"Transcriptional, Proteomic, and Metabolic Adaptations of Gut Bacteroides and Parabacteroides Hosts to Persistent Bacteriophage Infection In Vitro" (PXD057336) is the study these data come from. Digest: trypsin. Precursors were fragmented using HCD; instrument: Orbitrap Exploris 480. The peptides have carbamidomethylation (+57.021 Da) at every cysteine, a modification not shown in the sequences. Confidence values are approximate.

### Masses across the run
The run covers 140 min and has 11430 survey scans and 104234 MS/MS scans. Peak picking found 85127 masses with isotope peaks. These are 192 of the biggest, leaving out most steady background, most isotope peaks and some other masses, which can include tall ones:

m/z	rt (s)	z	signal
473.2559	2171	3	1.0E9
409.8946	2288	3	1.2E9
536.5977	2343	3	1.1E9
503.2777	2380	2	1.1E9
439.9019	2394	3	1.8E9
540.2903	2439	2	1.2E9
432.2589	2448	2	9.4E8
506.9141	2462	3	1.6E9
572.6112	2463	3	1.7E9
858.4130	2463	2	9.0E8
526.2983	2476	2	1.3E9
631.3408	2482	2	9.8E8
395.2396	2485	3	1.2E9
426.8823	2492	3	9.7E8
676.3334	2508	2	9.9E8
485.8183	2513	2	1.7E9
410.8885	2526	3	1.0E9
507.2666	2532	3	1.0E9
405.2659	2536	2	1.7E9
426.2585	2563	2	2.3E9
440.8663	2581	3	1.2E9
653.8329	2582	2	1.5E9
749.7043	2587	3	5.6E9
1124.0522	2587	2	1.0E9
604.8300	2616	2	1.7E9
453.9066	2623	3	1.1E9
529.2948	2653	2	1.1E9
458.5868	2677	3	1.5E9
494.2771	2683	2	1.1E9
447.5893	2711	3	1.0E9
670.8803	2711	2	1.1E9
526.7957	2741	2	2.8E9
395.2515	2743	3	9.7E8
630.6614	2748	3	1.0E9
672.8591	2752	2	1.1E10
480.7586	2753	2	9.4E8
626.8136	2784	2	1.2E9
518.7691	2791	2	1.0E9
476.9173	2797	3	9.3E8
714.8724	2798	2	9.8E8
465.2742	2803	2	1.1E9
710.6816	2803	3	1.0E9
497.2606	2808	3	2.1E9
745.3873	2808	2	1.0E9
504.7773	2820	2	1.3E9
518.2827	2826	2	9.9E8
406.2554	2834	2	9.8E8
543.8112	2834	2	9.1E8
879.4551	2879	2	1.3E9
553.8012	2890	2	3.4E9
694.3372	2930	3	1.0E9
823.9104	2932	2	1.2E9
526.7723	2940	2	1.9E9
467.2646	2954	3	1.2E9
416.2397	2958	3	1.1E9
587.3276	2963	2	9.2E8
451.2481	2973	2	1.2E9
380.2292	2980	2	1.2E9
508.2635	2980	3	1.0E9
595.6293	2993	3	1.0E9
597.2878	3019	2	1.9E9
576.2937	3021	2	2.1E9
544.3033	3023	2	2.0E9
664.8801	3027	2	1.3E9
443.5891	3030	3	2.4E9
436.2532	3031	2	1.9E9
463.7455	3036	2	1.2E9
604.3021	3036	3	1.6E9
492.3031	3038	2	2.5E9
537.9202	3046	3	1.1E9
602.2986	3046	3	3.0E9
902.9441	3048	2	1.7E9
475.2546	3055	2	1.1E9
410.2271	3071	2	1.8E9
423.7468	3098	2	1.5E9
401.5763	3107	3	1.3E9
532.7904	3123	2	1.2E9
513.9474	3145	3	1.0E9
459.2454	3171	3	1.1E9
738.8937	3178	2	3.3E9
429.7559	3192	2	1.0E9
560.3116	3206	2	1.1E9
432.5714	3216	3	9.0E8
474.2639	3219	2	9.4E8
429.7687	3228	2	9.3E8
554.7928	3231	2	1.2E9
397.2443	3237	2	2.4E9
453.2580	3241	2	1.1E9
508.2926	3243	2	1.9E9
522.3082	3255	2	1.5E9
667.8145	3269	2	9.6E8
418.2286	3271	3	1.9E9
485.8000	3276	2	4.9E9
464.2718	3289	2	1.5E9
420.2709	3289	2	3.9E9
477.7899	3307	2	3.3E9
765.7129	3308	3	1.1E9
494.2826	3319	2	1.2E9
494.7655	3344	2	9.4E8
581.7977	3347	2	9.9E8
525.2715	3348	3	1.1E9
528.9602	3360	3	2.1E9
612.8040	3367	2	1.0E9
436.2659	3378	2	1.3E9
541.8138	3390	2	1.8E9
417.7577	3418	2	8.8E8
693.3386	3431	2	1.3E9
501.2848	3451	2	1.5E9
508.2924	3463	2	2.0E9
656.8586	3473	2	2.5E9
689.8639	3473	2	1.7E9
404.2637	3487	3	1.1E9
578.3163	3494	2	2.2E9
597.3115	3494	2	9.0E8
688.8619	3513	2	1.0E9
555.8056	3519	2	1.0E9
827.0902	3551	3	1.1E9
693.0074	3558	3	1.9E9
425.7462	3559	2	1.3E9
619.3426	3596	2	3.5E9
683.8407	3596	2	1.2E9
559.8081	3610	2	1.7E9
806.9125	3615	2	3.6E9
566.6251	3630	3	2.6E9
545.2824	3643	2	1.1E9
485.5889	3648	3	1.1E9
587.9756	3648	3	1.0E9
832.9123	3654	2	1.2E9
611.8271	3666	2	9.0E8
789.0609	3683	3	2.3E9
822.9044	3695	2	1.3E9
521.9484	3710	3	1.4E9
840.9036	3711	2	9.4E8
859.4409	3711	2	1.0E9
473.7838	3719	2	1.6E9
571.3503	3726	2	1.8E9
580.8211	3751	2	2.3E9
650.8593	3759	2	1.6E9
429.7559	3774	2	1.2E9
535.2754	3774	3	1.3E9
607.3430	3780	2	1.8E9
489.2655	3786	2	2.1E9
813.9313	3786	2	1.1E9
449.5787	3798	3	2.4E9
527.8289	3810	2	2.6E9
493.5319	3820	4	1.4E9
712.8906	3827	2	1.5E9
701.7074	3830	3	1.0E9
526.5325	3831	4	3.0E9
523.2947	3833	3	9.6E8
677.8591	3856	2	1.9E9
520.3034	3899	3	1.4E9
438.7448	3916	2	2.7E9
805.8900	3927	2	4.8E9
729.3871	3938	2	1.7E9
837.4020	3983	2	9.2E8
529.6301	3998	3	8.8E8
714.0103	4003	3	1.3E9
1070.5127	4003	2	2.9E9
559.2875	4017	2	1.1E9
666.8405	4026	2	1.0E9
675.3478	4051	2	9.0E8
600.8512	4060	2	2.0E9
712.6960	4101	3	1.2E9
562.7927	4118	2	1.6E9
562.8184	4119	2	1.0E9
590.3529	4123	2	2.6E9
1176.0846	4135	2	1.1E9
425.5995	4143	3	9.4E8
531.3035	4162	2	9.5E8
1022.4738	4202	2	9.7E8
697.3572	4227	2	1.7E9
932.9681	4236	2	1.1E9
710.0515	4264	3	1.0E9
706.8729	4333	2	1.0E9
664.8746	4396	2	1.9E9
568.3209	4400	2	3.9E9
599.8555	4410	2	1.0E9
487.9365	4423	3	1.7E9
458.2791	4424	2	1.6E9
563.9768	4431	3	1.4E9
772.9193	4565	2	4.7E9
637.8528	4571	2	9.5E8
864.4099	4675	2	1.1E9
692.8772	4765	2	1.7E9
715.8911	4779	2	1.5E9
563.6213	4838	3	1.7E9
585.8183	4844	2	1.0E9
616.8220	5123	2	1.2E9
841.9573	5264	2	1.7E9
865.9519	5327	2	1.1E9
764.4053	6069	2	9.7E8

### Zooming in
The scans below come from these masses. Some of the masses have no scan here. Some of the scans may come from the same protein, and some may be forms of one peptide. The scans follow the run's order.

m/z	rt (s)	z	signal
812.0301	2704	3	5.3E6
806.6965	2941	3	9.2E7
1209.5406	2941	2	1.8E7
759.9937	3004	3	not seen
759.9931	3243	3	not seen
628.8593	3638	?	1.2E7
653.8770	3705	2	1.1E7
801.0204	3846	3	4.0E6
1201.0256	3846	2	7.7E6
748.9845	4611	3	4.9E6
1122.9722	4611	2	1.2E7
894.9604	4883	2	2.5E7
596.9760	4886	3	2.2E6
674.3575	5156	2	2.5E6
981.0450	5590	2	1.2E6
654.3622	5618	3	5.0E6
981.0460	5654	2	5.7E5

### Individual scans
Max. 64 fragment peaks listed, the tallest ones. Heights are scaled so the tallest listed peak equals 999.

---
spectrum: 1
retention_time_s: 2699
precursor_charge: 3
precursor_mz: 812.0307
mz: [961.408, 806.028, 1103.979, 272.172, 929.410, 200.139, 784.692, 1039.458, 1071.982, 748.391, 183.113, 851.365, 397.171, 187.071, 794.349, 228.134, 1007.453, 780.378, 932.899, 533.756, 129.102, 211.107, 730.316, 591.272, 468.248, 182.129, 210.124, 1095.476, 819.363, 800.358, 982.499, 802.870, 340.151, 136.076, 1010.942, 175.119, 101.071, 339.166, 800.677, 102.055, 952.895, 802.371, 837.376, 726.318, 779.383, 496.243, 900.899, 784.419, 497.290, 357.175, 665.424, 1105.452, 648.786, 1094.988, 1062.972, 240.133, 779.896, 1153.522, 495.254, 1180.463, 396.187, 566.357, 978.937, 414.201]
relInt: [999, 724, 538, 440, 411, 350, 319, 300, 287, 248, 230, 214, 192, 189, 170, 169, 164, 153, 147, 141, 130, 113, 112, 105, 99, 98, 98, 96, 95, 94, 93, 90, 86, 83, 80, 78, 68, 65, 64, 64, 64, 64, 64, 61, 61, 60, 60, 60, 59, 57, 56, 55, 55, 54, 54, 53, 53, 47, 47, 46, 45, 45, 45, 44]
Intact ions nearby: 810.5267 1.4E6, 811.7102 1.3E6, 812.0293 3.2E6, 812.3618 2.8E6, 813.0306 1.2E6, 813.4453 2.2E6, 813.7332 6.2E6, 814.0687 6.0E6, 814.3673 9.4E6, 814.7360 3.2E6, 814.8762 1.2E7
Rank 1: QVEGVGYNQYDDSM[Oxidation]TASQNRR
Conf.: 99%
Close rivals: none in contention
Peaks accounted for: y1 +R 175.12; y9++ 533.76; y10++ +D 591.27; y11++ +D 648.79; y12++ +Y 730.32; y13++ +Q 794.35; y14++ +N 851.37; y15++ +Y 932.90; y16++ +G 961.41; y17++ +V 1010.94; y18++ +G 1039.46; y19++ +E 1103.98; y20++ +V 1153.52; b2 +QV 228.13; b3 +E 357.18; b4 +G 414.20; y14-CH4SO++ 819.36; y15-CH4SO++ 900.90; y16-CH4SO++ 929.41; y16-NH3++ 952.90; y18-CH4SO++ 1007.45; y19-CH4SO++ 1071.98; y19-NH3++ 1095.48; b2-H2O 210.12; b2-NH3 211.11; b3-H2O 339.17; b3-NH3 340.15; b4-H2O 396.19; b4-NH3 397.17; b5-H2O 495.25; b5-NH3 496.24; a1 101.07; a2 200.14; precursor-H2O+++ 806.03; EG internal 187.07; imm(E) 102.06; imm(Y) 136.08

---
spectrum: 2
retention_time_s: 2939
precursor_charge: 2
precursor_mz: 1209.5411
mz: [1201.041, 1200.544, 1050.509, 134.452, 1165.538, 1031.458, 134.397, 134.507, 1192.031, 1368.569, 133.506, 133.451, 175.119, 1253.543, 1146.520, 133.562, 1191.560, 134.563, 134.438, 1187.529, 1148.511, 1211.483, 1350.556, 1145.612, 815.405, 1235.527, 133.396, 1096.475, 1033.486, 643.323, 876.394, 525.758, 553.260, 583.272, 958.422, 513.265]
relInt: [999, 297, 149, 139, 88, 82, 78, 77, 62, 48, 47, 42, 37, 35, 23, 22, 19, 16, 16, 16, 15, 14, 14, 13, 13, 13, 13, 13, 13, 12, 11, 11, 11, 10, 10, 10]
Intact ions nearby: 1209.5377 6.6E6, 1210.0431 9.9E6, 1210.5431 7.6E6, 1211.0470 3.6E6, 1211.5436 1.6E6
Relative to scan 1, this peptide measures about 16.00 Da lighter. The peaks in common include scan 1's y1. Moved by the same mass, divided by the ion's charge: scan 1's y10++ to 583.27, y18++ to 1031.46.
Rank 1: QVEGVGYNQYDDSMTASQNRR
Conf.: 90%
Close rivals: none in contention
Peaks accounted for: y1 +R 175.12; y9 1050.51; y10 +D 1165.54; y10++ 583.27; y18++ 1031.46; b5 513.27; b11 1253.54; b12 +D 1368.57; y5-NH3 643.32; y7-NH3 815.41; y9-NH3 1033.49; y10-NH3 1148.51; b6-NH3 553.26; b9-NH3 958.42; b11-H2O 1235.53; b12-H2O 1350.56; precursor-H2O++ 1200.54

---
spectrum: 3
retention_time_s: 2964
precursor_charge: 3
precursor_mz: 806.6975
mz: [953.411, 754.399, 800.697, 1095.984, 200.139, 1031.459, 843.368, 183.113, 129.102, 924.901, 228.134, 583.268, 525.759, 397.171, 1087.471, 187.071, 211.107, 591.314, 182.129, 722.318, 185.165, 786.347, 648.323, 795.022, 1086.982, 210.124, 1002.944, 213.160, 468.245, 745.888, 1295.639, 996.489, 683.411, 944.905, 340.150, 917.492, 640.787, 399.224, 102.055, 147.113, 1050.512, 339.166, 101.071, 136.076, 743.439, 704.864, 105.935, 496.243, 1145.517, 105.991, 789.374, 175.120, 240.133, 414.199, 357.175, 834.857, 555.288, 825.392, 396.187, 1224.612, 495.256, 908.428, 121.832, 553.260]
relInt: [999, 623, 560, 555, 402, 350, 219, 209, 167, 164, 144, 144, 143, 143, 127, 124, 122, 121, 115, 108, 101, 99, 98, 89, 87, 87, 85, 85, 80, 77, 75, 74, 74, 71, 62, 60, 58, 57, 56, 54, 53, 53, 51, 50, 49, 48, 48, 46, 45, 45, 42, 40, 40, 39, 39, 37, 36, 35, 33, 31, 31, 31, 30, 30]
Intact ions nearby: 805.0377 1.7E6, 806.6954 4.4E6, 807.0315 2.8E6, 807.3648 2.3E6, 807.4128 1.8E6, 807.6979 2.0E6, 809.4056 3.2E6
The same neutral mass as scan 2, in a different charge state and at about the same time. Shared peaks include scan 2's y1, y9, y10++ and y18++.
Rank 1: QVEGVGYNQYDDSMTASQNRR
Conf.: 99%
Close rivals: none in contention
Peaks accounted for: y1 +R 175.12; y9 1050.51; y9++ 525.76; y10++ +D 583.27; y11++ +D 640.79; y12++ +Y 722.32; y13++ +Q 786.35; y14++ +N 843.37; y15++ +Y 924.90; y16++ +G 953.41; y17++ +V 1002.94; y18++ +G 1031.46; y19++ +E 1095.98; y20++ +V 1145.52; b2 +QV 228.13; b3 +E 357.18; b4 +G 414.20; y14-NH3++ 834.86; y16-NH3++ 944.91; y19-NH3++ 1087.47; b2-H2O 210.12; b2-NH3 211.11; b3-H2O 339.17; b3-NH3 340.15; b4-H2O 396.19; b4-NH3 397.17; b5-H2O 495.26; b5-NH3 496.24; b6-NH3 553.26; a1 101.07; a2 200.14; precursor-H2O+++ 800.70; EG internal 187.07; imm(E) 102.06; imm(Y) 136.08

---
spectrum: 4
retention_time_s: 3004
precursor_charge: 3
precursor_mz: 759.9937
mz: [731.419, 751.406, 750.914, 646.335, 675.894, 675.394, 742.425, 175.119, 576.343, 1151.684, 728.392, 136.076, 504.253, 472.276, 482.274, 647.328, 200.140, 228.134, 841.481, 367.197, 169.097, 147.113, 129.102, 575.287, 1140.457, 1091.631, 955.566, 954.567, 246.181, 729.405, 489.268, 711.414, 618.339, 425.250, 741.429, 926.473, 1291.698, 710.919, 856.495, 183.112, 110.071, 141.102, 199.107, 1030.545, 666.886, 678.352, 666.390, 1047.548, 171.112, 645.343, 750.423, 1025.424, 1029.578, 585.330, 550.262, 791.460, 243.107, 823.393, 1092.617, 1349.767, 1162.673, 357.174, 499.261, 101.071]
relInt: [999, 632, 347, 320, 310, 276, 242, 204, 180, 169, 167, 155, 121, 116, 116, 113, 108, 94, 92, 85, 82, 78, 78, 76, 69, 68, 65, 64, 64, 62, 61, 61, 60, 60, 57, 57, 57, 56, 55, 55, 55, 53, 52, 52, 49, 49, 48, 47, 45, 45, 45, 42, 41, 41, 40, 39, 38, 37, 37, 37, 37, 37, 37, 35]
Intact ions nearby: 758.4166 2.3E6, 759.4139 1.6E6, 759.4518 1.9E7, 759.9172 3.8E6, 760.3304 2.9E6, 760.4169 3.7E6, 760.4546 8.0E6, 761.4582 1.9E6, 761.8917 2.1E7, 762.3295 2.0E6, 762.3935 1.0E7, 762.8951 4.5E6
Against scan 1, the neutral mass is about 156.11 Da lighter. Shared peaks include scan 1's b2, b3 and y1.
Rank 1: QVEGVGYNQYDDSM[Oxidation]TASQNR
Conf.: 90%
Close rivals: none in contention
Peaks accounted for: y1 +R 175.12; y4 +SQN 504.25; y5 +A 575.29; y9 1025.42; y10 +D 1140.46; b2 +QV 228.13; b3 +E 357.17; a1 101.07; a2 200.14; imm(Y) 136.08
Probable co-eluting peptide: QVEAHLLQQPEVK, 2+, precursor 759.92. Ions: y1 147.11; y2 246.18; y4 472.28; b6 678.35; y6 728.39; y7 841.48; y11 1291.70

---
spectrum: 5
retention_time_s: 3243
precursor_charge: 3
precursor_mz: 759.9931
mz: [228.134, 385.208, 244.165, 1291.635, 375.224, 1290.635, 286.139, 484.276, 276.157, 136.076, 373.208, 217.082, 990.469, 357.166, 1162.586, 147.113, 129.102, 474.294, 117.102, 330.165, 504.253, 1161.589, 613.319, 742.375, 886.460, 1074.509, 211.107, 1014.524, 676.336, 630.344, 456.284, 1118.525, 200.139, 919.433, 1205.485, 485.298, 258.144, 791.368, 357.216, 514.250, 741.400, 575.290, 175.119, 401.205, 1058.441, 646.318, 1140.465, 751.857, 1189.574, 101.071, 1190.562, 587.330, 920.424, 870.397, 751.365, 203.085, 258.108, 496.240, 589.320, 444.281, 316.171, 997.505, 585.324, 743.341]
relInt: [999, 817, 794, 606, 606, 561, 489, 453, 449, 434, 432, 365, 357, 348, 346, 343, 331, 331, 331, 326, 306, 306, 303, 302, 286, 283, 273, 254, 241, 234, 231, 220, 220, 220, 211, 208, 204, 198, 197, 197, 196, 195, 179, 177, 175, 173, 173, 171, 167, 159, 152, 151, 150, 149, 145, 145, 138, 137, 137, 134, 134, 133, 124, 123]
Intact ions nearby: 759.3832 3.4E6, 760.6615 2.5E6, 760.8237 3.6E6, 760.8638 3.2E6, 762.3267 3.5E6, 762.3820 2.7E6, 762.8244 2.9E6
Same precursor as scan 4, but 4 min later. Shared peaks include that scan's b2, y1, y4, y5 and y10.
Rank 1: QVEGVGYNQYDDSM[Oxidation]TASQNR
Conf.: 90%
Close rivals: none in contention
Peaks accounted for: y1 +R 175.12; y4 +SQN 504.25; y5 +A 575.29; y6 +T 676.34; y10 1140.47; b2 +QV 228.13; b2-NH3 211.11; b5-NH3 496.24; a1 101.07; a2 200.14; imm(Y) 136.08
Probable co-eluting peptide: VQEFQQQADSLPK, 2+, precursor 759.38. Ions: y1 147.11; y2 244.17; y4 444.28; y6 630.34; y8 886.46; y9 1014.52; y10 1161.59; y11 1290.64

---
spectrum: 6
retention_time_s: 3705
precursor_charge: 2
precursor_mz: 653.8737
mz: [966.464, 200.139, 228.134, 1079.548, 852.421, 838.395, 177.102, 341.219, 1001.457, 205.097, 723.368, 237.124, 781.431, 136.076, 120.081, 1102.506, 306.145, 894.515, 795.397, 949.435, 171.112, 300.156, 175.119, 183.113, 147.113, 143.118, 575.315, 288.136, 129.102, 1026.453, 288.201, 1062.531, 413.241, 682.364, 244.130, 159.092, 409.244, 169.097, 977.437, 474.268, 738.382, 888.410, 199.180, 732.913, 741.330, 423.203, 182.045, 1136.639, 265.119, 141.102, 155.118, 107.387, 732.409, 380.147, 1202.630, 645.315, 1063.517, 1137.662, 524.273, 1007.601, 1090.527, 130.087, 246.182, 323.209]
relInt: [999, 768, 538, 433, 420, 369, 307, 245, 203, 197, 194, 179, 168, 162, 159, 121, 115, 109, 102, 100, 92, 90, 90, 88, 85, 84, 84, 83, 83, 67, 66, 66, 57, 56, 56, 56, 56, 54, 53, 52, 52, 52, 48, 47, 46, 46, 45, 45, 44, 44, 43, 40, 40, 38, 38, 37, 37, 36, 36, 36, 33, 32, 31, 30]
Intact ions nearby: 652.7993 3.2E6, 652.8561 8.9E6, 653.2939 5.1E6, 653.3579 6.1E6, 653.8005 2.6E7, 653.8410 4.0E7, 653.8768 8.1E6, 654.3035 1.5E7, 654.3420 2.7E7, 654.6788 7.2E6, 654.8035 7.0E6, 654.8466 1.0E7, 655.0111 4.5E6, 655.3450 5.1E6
Rank 1: AVELIVEQIHR
Conf.: 90%
Close rivals: none in contention
Peaks accounted for: y1 +R 175.12; y5 682.36; y6 +V 781.43; y7 +I 894.52; y8 +L 1007.60; y9 +E 1136.64; b2 +AV 171.11; b3 +E 300.16; b4 +L 413.24; a2 143.12
Probable co-eluting peptide: GFTYDAGADYVK, 2+, precursor 653.80. Ions: y1 147.11; b2 205.10; y2 246.18; b3 306.15; y3 409.24; y4 524.27; y7 723.37; y8 838.40; y9 1001.46; y10 1102.51

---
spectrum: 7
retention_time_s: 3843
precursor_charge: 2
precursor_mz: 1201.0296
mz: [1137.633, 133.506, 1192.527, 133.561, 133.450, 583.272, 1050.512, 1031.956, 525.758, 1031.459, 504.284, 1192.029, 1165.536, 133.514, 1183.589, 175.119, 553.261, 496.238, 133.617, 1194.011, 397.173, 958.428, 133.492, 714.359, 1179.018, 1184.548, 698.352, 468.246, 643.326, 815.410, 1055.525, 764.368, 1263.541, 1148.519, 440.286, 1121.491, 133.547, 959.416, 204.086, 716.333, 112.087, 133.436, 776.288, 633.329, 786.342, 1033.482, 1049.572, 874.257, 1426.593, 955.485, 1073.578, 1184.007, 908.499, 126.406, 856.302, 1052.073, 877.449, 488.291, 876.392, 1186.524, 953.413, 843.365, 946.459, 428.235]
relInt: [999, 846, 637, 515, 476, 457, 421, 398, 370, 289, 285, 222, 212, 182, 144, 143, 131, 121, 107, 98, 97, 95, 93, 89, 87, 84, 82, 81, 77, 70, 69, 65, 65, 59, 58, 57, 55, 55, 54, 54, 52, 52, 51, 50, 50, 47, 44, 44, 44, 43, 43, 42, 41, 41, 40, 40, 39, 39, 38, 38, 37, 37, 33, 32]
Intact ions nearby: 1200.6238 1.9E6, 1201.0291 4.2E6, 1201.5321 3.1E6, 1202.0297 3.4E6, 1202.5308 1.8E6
Against scan 2, the neutral mass is about 17.02 Da lighter. Shared peaks include scan 2's y1, y9, y10, y10++ and y18++. Moved by the same mass: scan 2's b5 to 496.24.
Rank 1: [Gln->pyro-Glu]-QVEGVGYNQYDDSMTASQNRR
Conf.: 99%
Close rivals: none in contention
Peaks accounted for: y1 +R 175.12; y9 1050.51; y10 +D 1165.54; y10++ 583.27; y13++ +QYD 786.34; y14++ +N 843.37; y16++ +GY 953.41; y18++ +GV 1031.46; b4 397.17; b5 +V 496.24; b6 +G 553.26; b7 +Y 716.33; b9 +NQ 958.43; b10 +Y 1121.49; y3-NH3 428.24; y5-NH3 643.33; y6-NH3 714.36; y7-NH3 815.41; y8-NH3 946.46; y9-NH3 1033.48; y10-NH3 1148.52; y11-NH3 1263.54; y12-NH3 1426.59; a5 468.25; precursor-H2O++ 1192.03; precursor-NH3++ 1192.53; imm(R-NH3) 112.09; y18++ iso1 1031.96

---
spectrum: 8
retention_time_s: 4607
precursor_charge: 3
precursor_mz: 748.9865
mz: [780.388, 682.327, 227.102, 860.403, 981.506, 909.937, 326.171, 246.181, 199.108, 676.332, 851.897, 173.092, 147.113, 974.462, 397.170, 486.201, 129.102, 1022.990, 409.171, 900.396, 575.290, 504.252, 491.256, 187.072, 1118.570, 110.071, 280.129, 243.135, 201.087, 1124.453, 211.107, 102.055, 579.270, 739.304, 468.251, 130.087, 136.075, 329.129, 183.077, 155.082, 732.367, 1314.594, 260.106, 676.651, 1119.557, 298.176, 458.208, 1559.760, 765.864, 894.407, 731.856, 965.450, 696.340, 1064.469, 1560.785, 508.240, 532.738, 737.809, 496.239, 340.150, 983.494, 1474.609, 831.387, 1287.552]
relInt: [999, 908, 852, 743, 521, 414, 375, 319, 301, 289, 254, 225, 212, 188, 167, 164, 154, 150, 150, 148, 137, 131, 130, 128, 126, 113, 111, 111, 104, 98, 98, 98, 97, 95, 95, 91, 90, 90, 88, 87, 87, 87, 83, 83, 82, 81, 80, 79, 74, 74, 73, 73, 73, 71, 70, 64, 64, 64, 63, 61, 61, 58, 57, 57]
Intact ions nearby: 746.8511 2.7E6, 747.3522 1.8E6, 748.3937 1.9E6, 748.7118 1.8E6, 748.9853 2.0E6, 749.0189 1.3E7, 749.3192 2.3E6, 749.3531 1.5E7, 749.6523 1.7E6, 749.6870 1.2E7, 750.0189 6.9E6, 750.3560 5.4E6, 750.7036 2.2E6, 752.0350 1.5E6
Against scan 7, the neutral mass is about 156.11 Da lighter. The peaks in common include that scan's b4 and b5. Shifted by that mass: that scan's y9 to 894.41 (y8 here).
Rank 1: [Gln->pyro-Glu]-QVEGVGYNQYDDSMTASQNR
Conf.: 90%
Close rivals: none in contention
Peaks accounted for: y4 504.25; y5 +A 575.29; y6 +T 676.33; y8 +SM 894.41; y10 +DD 1124.45; b2 +[Gln->pyro-Glu]-QV 211.11; b3 +E 340.15; b4 +G 397.17; b5 +V 496.24; imm(E) 102.06; imm(Y) 136.08

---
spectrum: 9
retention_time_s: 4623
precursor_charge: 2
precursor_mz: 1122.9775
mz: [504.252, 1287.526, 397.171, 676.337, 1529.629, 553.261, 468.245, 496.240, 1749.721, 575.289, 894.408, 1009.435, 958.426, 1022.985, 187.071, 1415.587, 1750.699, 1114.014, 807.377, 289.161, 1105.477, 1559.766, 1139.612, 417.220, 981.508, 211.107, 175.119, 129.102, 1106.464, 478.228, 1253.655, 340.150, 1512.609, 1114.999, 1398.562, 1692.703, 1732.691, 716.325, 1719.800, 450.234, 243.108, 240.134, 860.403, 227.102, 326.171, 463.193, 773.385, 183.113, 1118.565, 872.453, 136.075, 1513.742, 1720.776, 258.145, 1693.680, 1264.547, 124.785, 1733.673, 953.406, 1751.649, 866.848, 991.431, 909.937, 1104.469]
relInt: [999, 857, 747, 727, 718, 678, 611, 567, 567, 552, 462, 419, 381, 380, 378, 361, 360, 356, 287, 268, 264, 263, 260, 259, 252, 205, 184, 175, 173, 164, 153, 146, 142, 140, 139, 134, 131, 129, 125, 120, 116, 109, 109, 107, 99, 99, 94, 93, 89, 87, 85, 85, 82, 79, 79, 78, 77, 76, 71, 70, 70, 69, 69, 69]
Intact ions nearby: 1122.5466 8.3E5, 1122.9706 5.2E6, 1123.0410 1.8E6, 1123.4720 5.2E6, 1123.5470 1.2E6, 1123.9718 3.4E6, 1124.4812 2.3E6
Same neutral mass as scan 8, at another charge and at about the same time. Recurring here: scan 8's b2, b3, b4, b5, y4, y5, y6 and y8.
Rank 1: [Gln->pyro-Glu]-QVEGVGYNQYDDSMTASQNR
Conf.: 99%
Close rivals: none in contention
Peaks accounted for: y1 +R 175.12; y2 +N 289.16; y3 +Q 417.22; y4 +S 504.25; y5 +A 575.29; y6 +T 676.34; y7 +M 807.38; y8 +S 894.41; y9 +D 1009.44; y11 +YD 1287.53; y12 +Q 1415.59; y13 +N 1529.63; y14 +Y 1692.70; y15 +G 1749.72; y17++ +GV 953.41; b2 +[Gln->pyro-Glu]-QV 211.11; b3 +E 340.15; b4 +G 397.17; b5 +V 496.24; b6 +G 553.26; b7 +Y 716.33; b9 +NQ 958.43; y9-H2O 991.43; y12-NH3 1398.56; y13-NH3 1512.61; y15-NH3 1732.69; y15-NH3++ 866.85; b5-H2O 478.23; b10-NH3 1104.47; a2 183.11; EG internal 187.07; NQ internal 243.11; GYNQ internal 463.19; imm(Y) 136.08
Probable co-eluting peptide: ACADNSIMKNPGIVSAFSYAK, 2+, precursor 1122.55. Ions: y4 468.25; y7 773.39; y8 872.45; b10 1105.48; y11 1139.61; y12 1253.66

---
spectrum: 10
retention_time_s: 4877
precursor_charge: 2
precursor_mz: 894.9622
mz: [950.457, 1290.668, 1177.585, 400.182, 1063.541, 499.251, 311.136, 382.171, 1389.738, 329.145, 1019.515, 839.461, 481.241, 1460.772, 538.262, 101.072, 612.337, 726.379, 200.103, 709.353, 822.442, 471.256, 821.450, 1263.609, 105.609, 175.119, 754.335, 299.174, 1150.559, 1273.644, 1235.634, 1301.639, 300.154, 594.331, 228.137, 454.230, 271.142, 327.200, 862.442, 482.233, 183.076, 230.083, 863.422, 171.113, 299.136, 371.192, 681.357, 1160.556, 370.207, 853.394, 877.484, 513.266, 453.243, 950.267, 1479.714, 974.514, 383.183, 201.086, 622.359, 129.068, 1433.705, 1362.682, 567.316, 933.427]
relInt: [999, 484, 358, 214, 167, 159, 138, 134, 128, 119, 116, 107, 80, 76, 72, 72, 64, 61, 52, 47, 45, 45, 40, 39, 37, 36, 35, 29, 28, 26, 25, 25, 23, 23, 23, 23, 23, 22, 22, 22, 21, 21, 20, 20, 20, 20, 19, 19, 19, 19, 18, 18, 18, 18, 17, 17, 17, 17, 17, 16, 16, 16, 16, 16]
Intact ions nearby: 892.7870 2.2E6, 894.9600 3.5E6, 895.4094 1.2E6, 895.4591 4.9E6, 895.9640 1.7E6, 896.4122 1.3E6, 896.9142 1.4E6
Rank 1: EAQAVLNIPVTDAYER
Conf.: 99%
Close rivals: none in contention
Peaks accounted for: y1 +R 175.12; y4 +AYE 538.26; y6 +TD 754.34; y8 +PV 950.46; y9 +I 1063.54; y10 +N 1177.59; y11 +L 1290.67; y12 +V 1389.74; y13 +A 1460.77; b2 +EA 201.09; b3 +Q 329.15; b4 +A 400.18; b5 +V 499.25; b6 +L 612.34; b7 +N 726.38; b8 +I 839.46; y8-NH3 933.43; y10-NH3 1160.56; y11-NH3 1273.64; b2-H2O 183.08; b3-H2O 311.14; b4-H2O 382.17; b5-H2O 481.24; b7-NH3 709.35; b8-H2O 821.45; b8-NH3 822.44; a5 471.26; AV internal 171.11; AQ internal 200.10; AQA internal 271.14; VLN internal 327.20; AQAV internal 370.21; imm(Q) 101.07

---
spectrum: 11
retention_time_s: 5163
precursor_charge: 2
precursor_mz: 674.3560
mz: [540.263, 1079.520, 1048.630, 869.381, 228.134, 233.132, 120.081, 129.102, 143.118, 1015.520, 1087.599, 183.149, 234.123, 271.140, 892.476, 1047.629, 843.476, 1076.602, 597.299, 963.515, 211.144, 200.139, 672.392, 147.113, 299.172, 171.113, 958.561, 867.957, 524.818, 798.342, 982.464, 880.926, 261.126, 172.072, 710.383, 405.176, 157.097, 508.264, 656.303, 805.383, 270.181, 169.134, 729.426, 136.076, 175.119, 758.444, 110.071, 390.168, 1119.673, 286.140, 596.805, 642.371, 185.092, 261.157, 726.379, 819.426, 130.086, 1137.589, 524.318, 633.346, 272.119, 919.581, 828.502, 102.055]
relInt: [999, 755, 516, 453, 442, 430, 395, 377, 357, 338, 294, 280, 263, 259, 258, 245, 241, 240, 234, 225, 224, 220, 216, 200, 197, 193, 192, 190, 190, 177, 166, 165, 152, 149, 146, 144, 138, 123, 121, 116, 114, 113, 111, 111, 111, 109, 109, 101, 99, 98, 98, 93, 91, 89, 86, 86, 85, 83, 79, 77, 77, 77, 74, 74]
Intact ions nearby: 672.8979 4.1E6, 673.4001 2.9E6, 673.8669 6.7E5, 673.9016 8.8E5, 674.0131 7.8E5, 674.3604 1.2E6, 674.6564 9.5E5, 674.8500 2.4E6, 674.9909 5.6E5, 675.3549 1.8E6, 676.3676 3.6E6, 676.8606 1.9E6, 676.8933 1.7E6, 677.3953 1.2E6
Rank 1: M[Oxidation]IESIQELLQK
Conf.: 25%
Close rivals: none in contention
Peaks accounted for: y1 +K 147.11; y6 758.44; y8 +SI 958.56; y9 +E 1087.60; b2 +M[Oxidation]I 261.13; b3 +E 390.17; y1-H2O 129.10; y1-NH3 130.09; a2 233.13; imm(E) 102.06

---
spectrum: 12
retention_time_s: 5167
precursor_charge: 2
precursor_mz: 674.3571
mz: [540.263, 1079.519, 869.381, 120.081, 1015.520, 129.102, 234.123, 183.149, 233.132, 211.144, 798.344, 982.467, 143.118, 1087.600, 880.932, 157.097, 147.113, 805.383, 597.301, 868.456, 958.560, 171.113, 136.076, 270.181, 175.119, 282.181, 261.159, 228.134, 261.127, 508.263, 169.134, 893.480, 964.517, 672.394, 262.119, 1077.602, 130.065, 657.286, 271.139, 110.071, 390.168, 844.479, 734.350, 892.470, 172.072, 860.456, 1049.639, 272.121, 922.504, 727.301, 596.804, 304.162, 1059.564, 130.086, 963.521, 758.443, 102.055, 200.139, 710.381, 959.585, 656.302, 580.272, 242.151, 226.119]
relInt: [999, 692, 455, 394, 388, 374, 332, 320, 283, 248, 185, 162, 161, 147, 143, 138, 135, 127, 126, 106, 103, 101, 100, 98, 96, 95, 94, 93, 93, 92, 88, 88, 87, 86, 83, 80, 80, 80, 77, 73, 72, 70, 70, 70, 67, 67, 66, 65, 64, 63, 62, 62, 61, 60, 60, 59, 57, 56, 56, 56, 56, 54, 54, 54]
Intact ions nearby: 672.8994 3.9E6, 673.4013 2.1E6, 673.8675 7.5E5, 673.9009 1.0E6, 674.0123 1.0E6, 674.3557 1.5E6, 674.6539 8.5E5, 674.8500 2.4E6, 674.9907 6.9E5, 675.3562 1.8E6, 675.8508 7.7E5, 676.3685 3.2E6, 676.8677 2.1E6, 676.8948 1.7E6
Rank 1: M[Oxidation]IESIQELLQK
Conf.: 90%
Close rivals: none in contention
Peaks accounted for: y1 +K 147.11; y6 758.44; y8 +SI 958.56; y9 +E 1087.60; b2 +M[Oxidation]I 261.13; b3 +E 390.17; y1-H2O 129.10; y1-NH3 130.09; a2 233.13; imm(E) 102.06
Probable co-eluting peptide: GVIPLAAM[Oxidation]FEER, 2+, precursor 674.85. Ions: b2 157.10; y1 175.12; b3 270.18; y2 304.16; y4 580.27; y6 798.34; y7 869.38; y8 982.47; y9 1079.52

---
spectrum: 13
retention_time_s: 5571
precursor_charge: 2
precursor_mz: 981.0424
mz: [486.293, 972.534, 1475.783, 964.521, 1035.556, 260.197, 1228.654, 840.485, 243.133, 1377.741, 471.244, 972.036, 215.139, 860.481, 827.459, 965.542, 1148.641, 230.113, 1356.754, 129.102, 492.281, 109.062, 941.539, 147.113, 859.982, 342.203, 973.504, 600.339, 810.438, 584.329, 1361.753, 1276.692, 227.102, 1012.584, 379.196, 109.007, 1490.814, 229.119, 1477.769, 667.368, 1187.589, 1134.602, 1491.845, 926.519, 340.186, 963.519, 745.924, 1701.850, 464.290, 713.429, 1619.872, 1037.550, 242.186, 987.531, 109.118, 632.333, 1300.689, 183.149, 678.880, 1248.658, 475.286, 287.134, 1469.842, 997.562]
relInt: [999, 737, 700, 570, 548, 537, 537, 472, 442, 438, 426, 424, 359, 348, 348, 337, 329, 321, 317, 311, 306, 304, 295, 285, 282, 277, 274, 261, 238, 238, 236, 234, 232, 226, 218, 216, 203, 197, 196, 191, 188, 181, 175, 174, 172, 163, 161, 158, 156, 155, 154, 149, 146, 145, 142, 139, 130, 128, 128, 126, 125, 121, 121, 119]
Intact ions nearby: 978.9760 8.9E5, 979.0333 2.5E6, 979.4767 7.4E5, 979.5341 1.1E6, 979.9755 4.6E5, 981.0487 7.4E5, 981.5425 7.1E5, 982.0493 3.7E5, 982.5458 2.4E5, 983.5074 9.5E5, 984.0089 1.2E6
Rank 1: EIVELTQLAHNLNPELK
Conf.: 95%
Close rivals: none in contention
Peaks accounted for: y1 +K 147.11; y2 +L 260.20; y4 +PE 486.29; y5 +N 600.34; y7 +NL 827.46; y8 +H 964.52; y9 +A 1035.56; y10 +L 1148.64; y11 +Q 1276.69; y12 +T 1377.74; y13 +L 1490.81; y13++ 745.92; y14 +E 1619.87; y14++ 810.44; y15++ +V 859.98; b2 +EI 243.13; b3 +V 342.20; b4 +E 471.24; b5 +L 584.33; b8 +TQL 926.52; b9 +A 997.56; b10 +H 1134.60; b11 +N 1248.66; b12 +L 1361.75; b13 +N 1475.78; y1-H2O 129.10; y2-H2O 242.19; b6-H2O 667.37; a2 215.14; precursor-H2O++ 972.04; precursor-NH3++ 972.53; PE internal 227.10; VE internal 229.12; TQ internal 230.11; PEL internal 340.19; y15++ iso1 860.48

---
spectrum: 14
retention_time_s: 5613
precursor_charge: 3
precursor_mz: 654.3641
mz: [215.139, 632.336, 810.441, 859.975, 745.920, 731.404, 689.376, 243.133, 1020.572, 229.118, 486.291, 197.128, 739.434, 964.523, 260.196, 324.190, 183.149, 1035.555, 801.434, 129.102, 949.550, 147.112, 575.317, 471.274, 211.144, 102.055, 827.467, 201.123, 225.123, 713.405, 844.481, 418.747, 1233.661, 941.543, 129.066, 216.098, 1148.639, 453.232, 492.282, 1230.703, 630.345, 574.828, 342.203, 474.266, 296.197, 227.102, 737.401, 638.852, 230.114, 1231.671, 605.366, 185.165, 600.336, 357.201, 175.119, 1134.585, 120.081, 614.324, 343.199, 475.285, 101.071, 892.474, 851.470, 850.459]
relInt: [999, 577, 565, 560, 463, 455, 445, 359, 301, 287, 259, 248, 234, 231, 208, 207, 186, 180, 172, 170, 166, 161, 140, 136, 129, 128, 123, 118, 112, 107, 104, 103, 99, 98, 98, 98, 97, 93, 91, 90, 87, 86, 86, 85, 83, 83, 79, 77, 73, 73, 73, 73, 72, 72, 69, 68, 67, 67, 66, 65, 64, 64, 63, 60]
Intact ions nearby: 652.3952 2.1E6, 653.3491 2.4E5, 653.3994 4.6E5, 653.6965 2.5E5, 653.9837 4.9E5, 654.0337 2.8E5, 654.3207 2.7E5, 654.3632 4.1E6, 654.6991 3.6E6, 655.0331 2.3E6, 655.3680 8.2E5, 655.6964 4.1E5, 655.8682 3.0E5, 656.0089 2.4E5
Same neutral mass as scan 13, at another charge. The peaks in common include that scan's y5, y7, y8, y9, y10, y13++, y14++ and y15++.
Rank 1: EIVELTQLAHNLNPELK
Conf.: 99%
Close rivals: none in contention
Peaks accounted for: y1 +K 147.11; y2 +L 260.20; y4 +PE 486.29; y5 +N 600.34; y7 +NL 827.47; y8 +H 964.52; y9 +A 1035.56; y10 +L 1148.64; y10++ 574.83; y11++ +Q 638.85; y12++ +T 689.38; y13++ +L 745.92; y14++ +E 810.44; y15++ +V 859.98; b2 +EI 243.13; b3 +V 342.20; y1-H2O 129.10; y11-NH3++ 630.35; y13-NH3++ 737.40; y14-H2O++ 801.43; b2-H2O 225.12; b3-H2O 324.19; b4-H2O 453.23; a1 102.06; a2 215.14; VE-CO internal 201.12; PE internal 227.10; VE internal 229.12; TQ internal 230.11; LTQ internal 343.20; imm(Q) 101.07

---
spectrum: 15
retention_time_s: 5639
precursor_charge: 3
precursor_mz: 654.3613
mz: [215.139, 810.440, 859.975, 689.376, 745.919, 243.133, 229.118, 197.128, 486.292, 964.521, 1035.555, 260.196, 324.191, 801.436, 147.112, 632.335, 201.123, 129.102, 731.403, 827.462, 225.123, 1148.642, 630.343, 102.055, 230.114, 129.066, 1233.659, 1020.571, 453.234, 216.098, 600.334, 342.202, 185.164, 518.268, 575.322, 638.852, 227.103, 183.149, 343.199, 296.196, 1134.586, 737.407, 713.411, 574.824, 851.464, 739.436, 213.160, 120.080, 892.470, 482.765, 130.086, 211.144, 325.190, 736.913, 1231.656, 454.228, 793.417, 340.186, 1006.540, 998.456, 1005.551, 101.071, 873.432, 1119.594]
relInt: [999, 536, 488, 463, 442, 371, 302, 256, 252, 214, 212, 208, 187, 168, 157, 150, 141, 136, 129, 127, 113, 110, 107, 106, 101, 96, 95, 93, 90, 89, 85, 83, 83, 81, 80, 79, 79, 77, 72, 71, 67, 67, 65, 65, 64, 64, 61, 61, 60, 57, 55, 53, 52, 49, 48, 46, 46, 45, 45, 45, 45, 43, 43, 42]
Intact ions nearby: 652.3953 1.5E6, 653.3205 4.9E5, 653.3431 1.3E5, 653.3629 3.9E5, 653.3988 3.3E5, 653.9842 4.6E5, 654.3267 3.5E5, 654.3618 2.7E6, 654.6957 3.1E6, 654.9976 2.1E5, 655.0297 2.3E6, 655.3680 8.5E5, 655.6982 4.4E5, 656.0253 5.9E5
Same neutral mass as scan 13, at another charge. Recurring here: scan 13's y5, y7, y8, y9, y10, y13++, y14++ and y15++.
Rank 1: EIVELTQLAHNLNPELK
Conf.: 99%
Close rivals: none in contention
Peaks accounted for: y1 +K 147.11; y2 +L 260.20; y4 +PE 486.29; y5 +N 600.33; y6 +L 713.41; y7 +N 827.46; y8 +H 964.52; y8++ 482.77; y9 +A 1035.56; y10 +L 1148.64; y10++ 574.82; y11++ +Q 638.85; y12++ +T 689.38; y13++ +L 745.92; y14++ +E 810.44; y15++ +V 859.98; b2 +EI 243.13; b3 +V 342.20; y1-H2O 129.10; y1-NH3 130.09; y11-NH3++ 630.34; y13-H2O++ 736.91; y13-NH3++ 737.41; y14-H2O++ 801.44; y15-NH3++ 851.46; b2-H2O 225.12; b3-H2O 324.19; b4-H2O 453.23; a1 102.06; a2 215.14; IV-CO internal 185.16; VE-CO internal 201.12; IV internal 213.16; PE internal 227.10; VE internal 229.12; TQ internal 230.11; PEL internal 340.19; LTQ internal 343.20; LNPE internal 454.23; imm(Q) 101.07; y10++ iso1 575.32

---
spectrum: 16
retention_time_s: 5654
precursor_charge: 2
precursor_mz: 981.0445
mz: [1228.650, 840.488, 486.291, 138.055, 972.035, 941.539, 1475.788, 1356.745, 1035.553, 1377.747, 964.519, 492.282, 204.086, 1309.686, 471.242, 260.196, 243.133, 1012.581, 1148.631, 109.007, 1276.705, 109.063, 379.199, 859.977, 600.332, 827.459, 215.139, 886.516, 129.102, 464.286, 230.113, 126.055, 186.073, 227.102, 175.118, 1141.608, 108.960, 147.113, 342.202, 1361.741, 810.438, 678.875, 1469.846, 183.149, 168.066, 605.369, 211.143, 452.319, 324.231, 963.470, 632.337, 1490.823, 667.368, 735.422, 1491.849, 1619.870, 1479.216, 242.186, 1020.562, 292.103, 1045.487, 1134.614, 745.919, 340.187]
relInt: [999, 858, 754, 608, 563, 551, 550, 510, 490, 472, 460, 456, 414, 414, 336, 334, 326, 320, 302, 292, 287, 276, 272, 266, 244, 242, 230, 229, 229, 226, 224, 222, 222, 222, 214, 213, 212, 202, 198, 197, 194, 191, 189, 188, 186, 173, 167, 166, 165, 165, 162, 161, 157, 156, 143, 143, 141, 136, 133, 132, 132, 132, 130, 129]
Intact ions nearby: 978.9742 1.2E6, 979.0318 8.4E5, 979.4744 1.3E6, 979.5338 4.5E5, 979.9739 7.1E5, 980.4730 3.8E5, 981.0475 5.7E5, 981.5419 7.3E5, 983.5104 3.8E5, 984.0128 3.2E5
Same neutral mass as scan 14, at another charge. The peaks in common include scan 14's y5, y7, y8, y9, y10, y13++, y14++ and y15++.
Rank 1: EIVELTQLAHNLNPELK
Conf.: 90%
Close rivals: none in contention
Peaks accounted for: y1 +K 147.11; y2 +L 260.20; y4 +PE 486.29; y5 +N 600.33; y7 +NL 827.46; y8 +H 964.52; y9 +A 1035.55; y10 +L 1148.63; y11 +Q 1276.71; y12 +T 1377.75; y13 +L 1490.82; y13++ 745.92; y14 +E 1619.87; y14++ 810.44; y15++ +V 859.98; b2 +EI 243.13; b3 +V 342.20; b4 +E 471.24; b10 1134.61; b12 +NL 1361.74; b13 +N 1475.79; y1-H2O 129.10; y2-H2O 242.19; b6-H2O 667.37; a2 215.14; precursor-H2O++ 972.04; PE internal 227.10; TQ internal 230.11; PEL internal 340.19

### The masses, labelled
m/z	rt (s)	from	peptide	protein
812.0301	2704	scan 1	QVEGVGYNQYDDSM[Oxidation]TASQNRR	OmpA family protein (A0A414LKV0)
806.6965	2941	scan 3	QVEGVGYNQYDDSMTASQNRR	OmpA family protein (A0A414LKV0)
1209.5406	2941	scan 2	QVEGVGYNQYDDSMTASQNRR	OmpA family protein (A0A414LKV0)
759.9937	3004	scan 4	QVEGVGYNQYDDSM[Oxidation]TASQNR	OmpA family protein (A0A414LKV0)
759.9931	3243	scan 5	QVEGVGYNQYDDSM[Oxidation]TASQNR	OmpA family protein (A0A414LKV0)
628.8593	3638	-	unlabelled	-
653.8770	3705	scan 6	AVELIVEQIHR	SIS domain-containing protein (A0A3E4KS42)
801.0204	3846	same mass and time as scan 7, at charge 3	[Gln->pyro-Glu]-QVEGVGYNQYDDSMTASQNRR	OmpA family protein (A0A414LKV0)
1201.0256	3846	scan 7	[Gln->pyro-Glu]-QVEGVGYNQYDDSMTASQNRR	OmpA family protein (A0A414LKV0)
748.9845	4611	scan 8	[Gln->pyro-Glu]-QVEGVGYNQYDDSMTASQNR	OmpA family protein (A0A414LKV0)
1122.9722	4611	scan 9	[Gln->pyro-Glu]-QVEGVGYNQYDDSMTASQNR	OmpA family protein (A0A414LKV0)
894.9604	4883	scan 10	EAQAVLNIPVTDAYER	SIS domain-containing protein (A0A3E4KS42)
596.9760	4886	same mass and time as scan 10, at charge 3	EAQAVLNIPVTDAYER	SIS domain-containing protein (A0A3E4KS42)
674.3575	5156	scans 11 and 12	M[Oxidation]IESIQELLQK	SIS domain-containing protein (A0A3E4KS42)
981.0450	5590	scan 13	EIVELTQLAHNLNPELK	SIS domain-containing protein (A0A3E4KS42)
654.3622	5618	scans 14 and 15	EIVELTQLAHNLNPELK	SIS domain-containing protein (A0A3E4KS42)
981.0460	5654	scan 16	EIVELTQLAHNLNPELK	SIS domain-containing protein (A0A3E4KS42)

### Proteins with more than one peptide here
- Scans 1, 2, 3, 4, 5, 7, 8 and 9: 2 peptides of OmpA family protein (DW712_00665, A0A414LKV0, Bacteroides intestinalis). These scans cover residues 185-205 of its 224 residues.
- Scans 6, 10, 12, 13, 14, 15 and 16: 4 peptides of SIS domain-containing protein (DWX27_01495, A0A3E4KS42, Bacteroides intestinalis). These scans cover residues 1-38 and 102-118 of its 201 residues. Scan 11 may belong here too.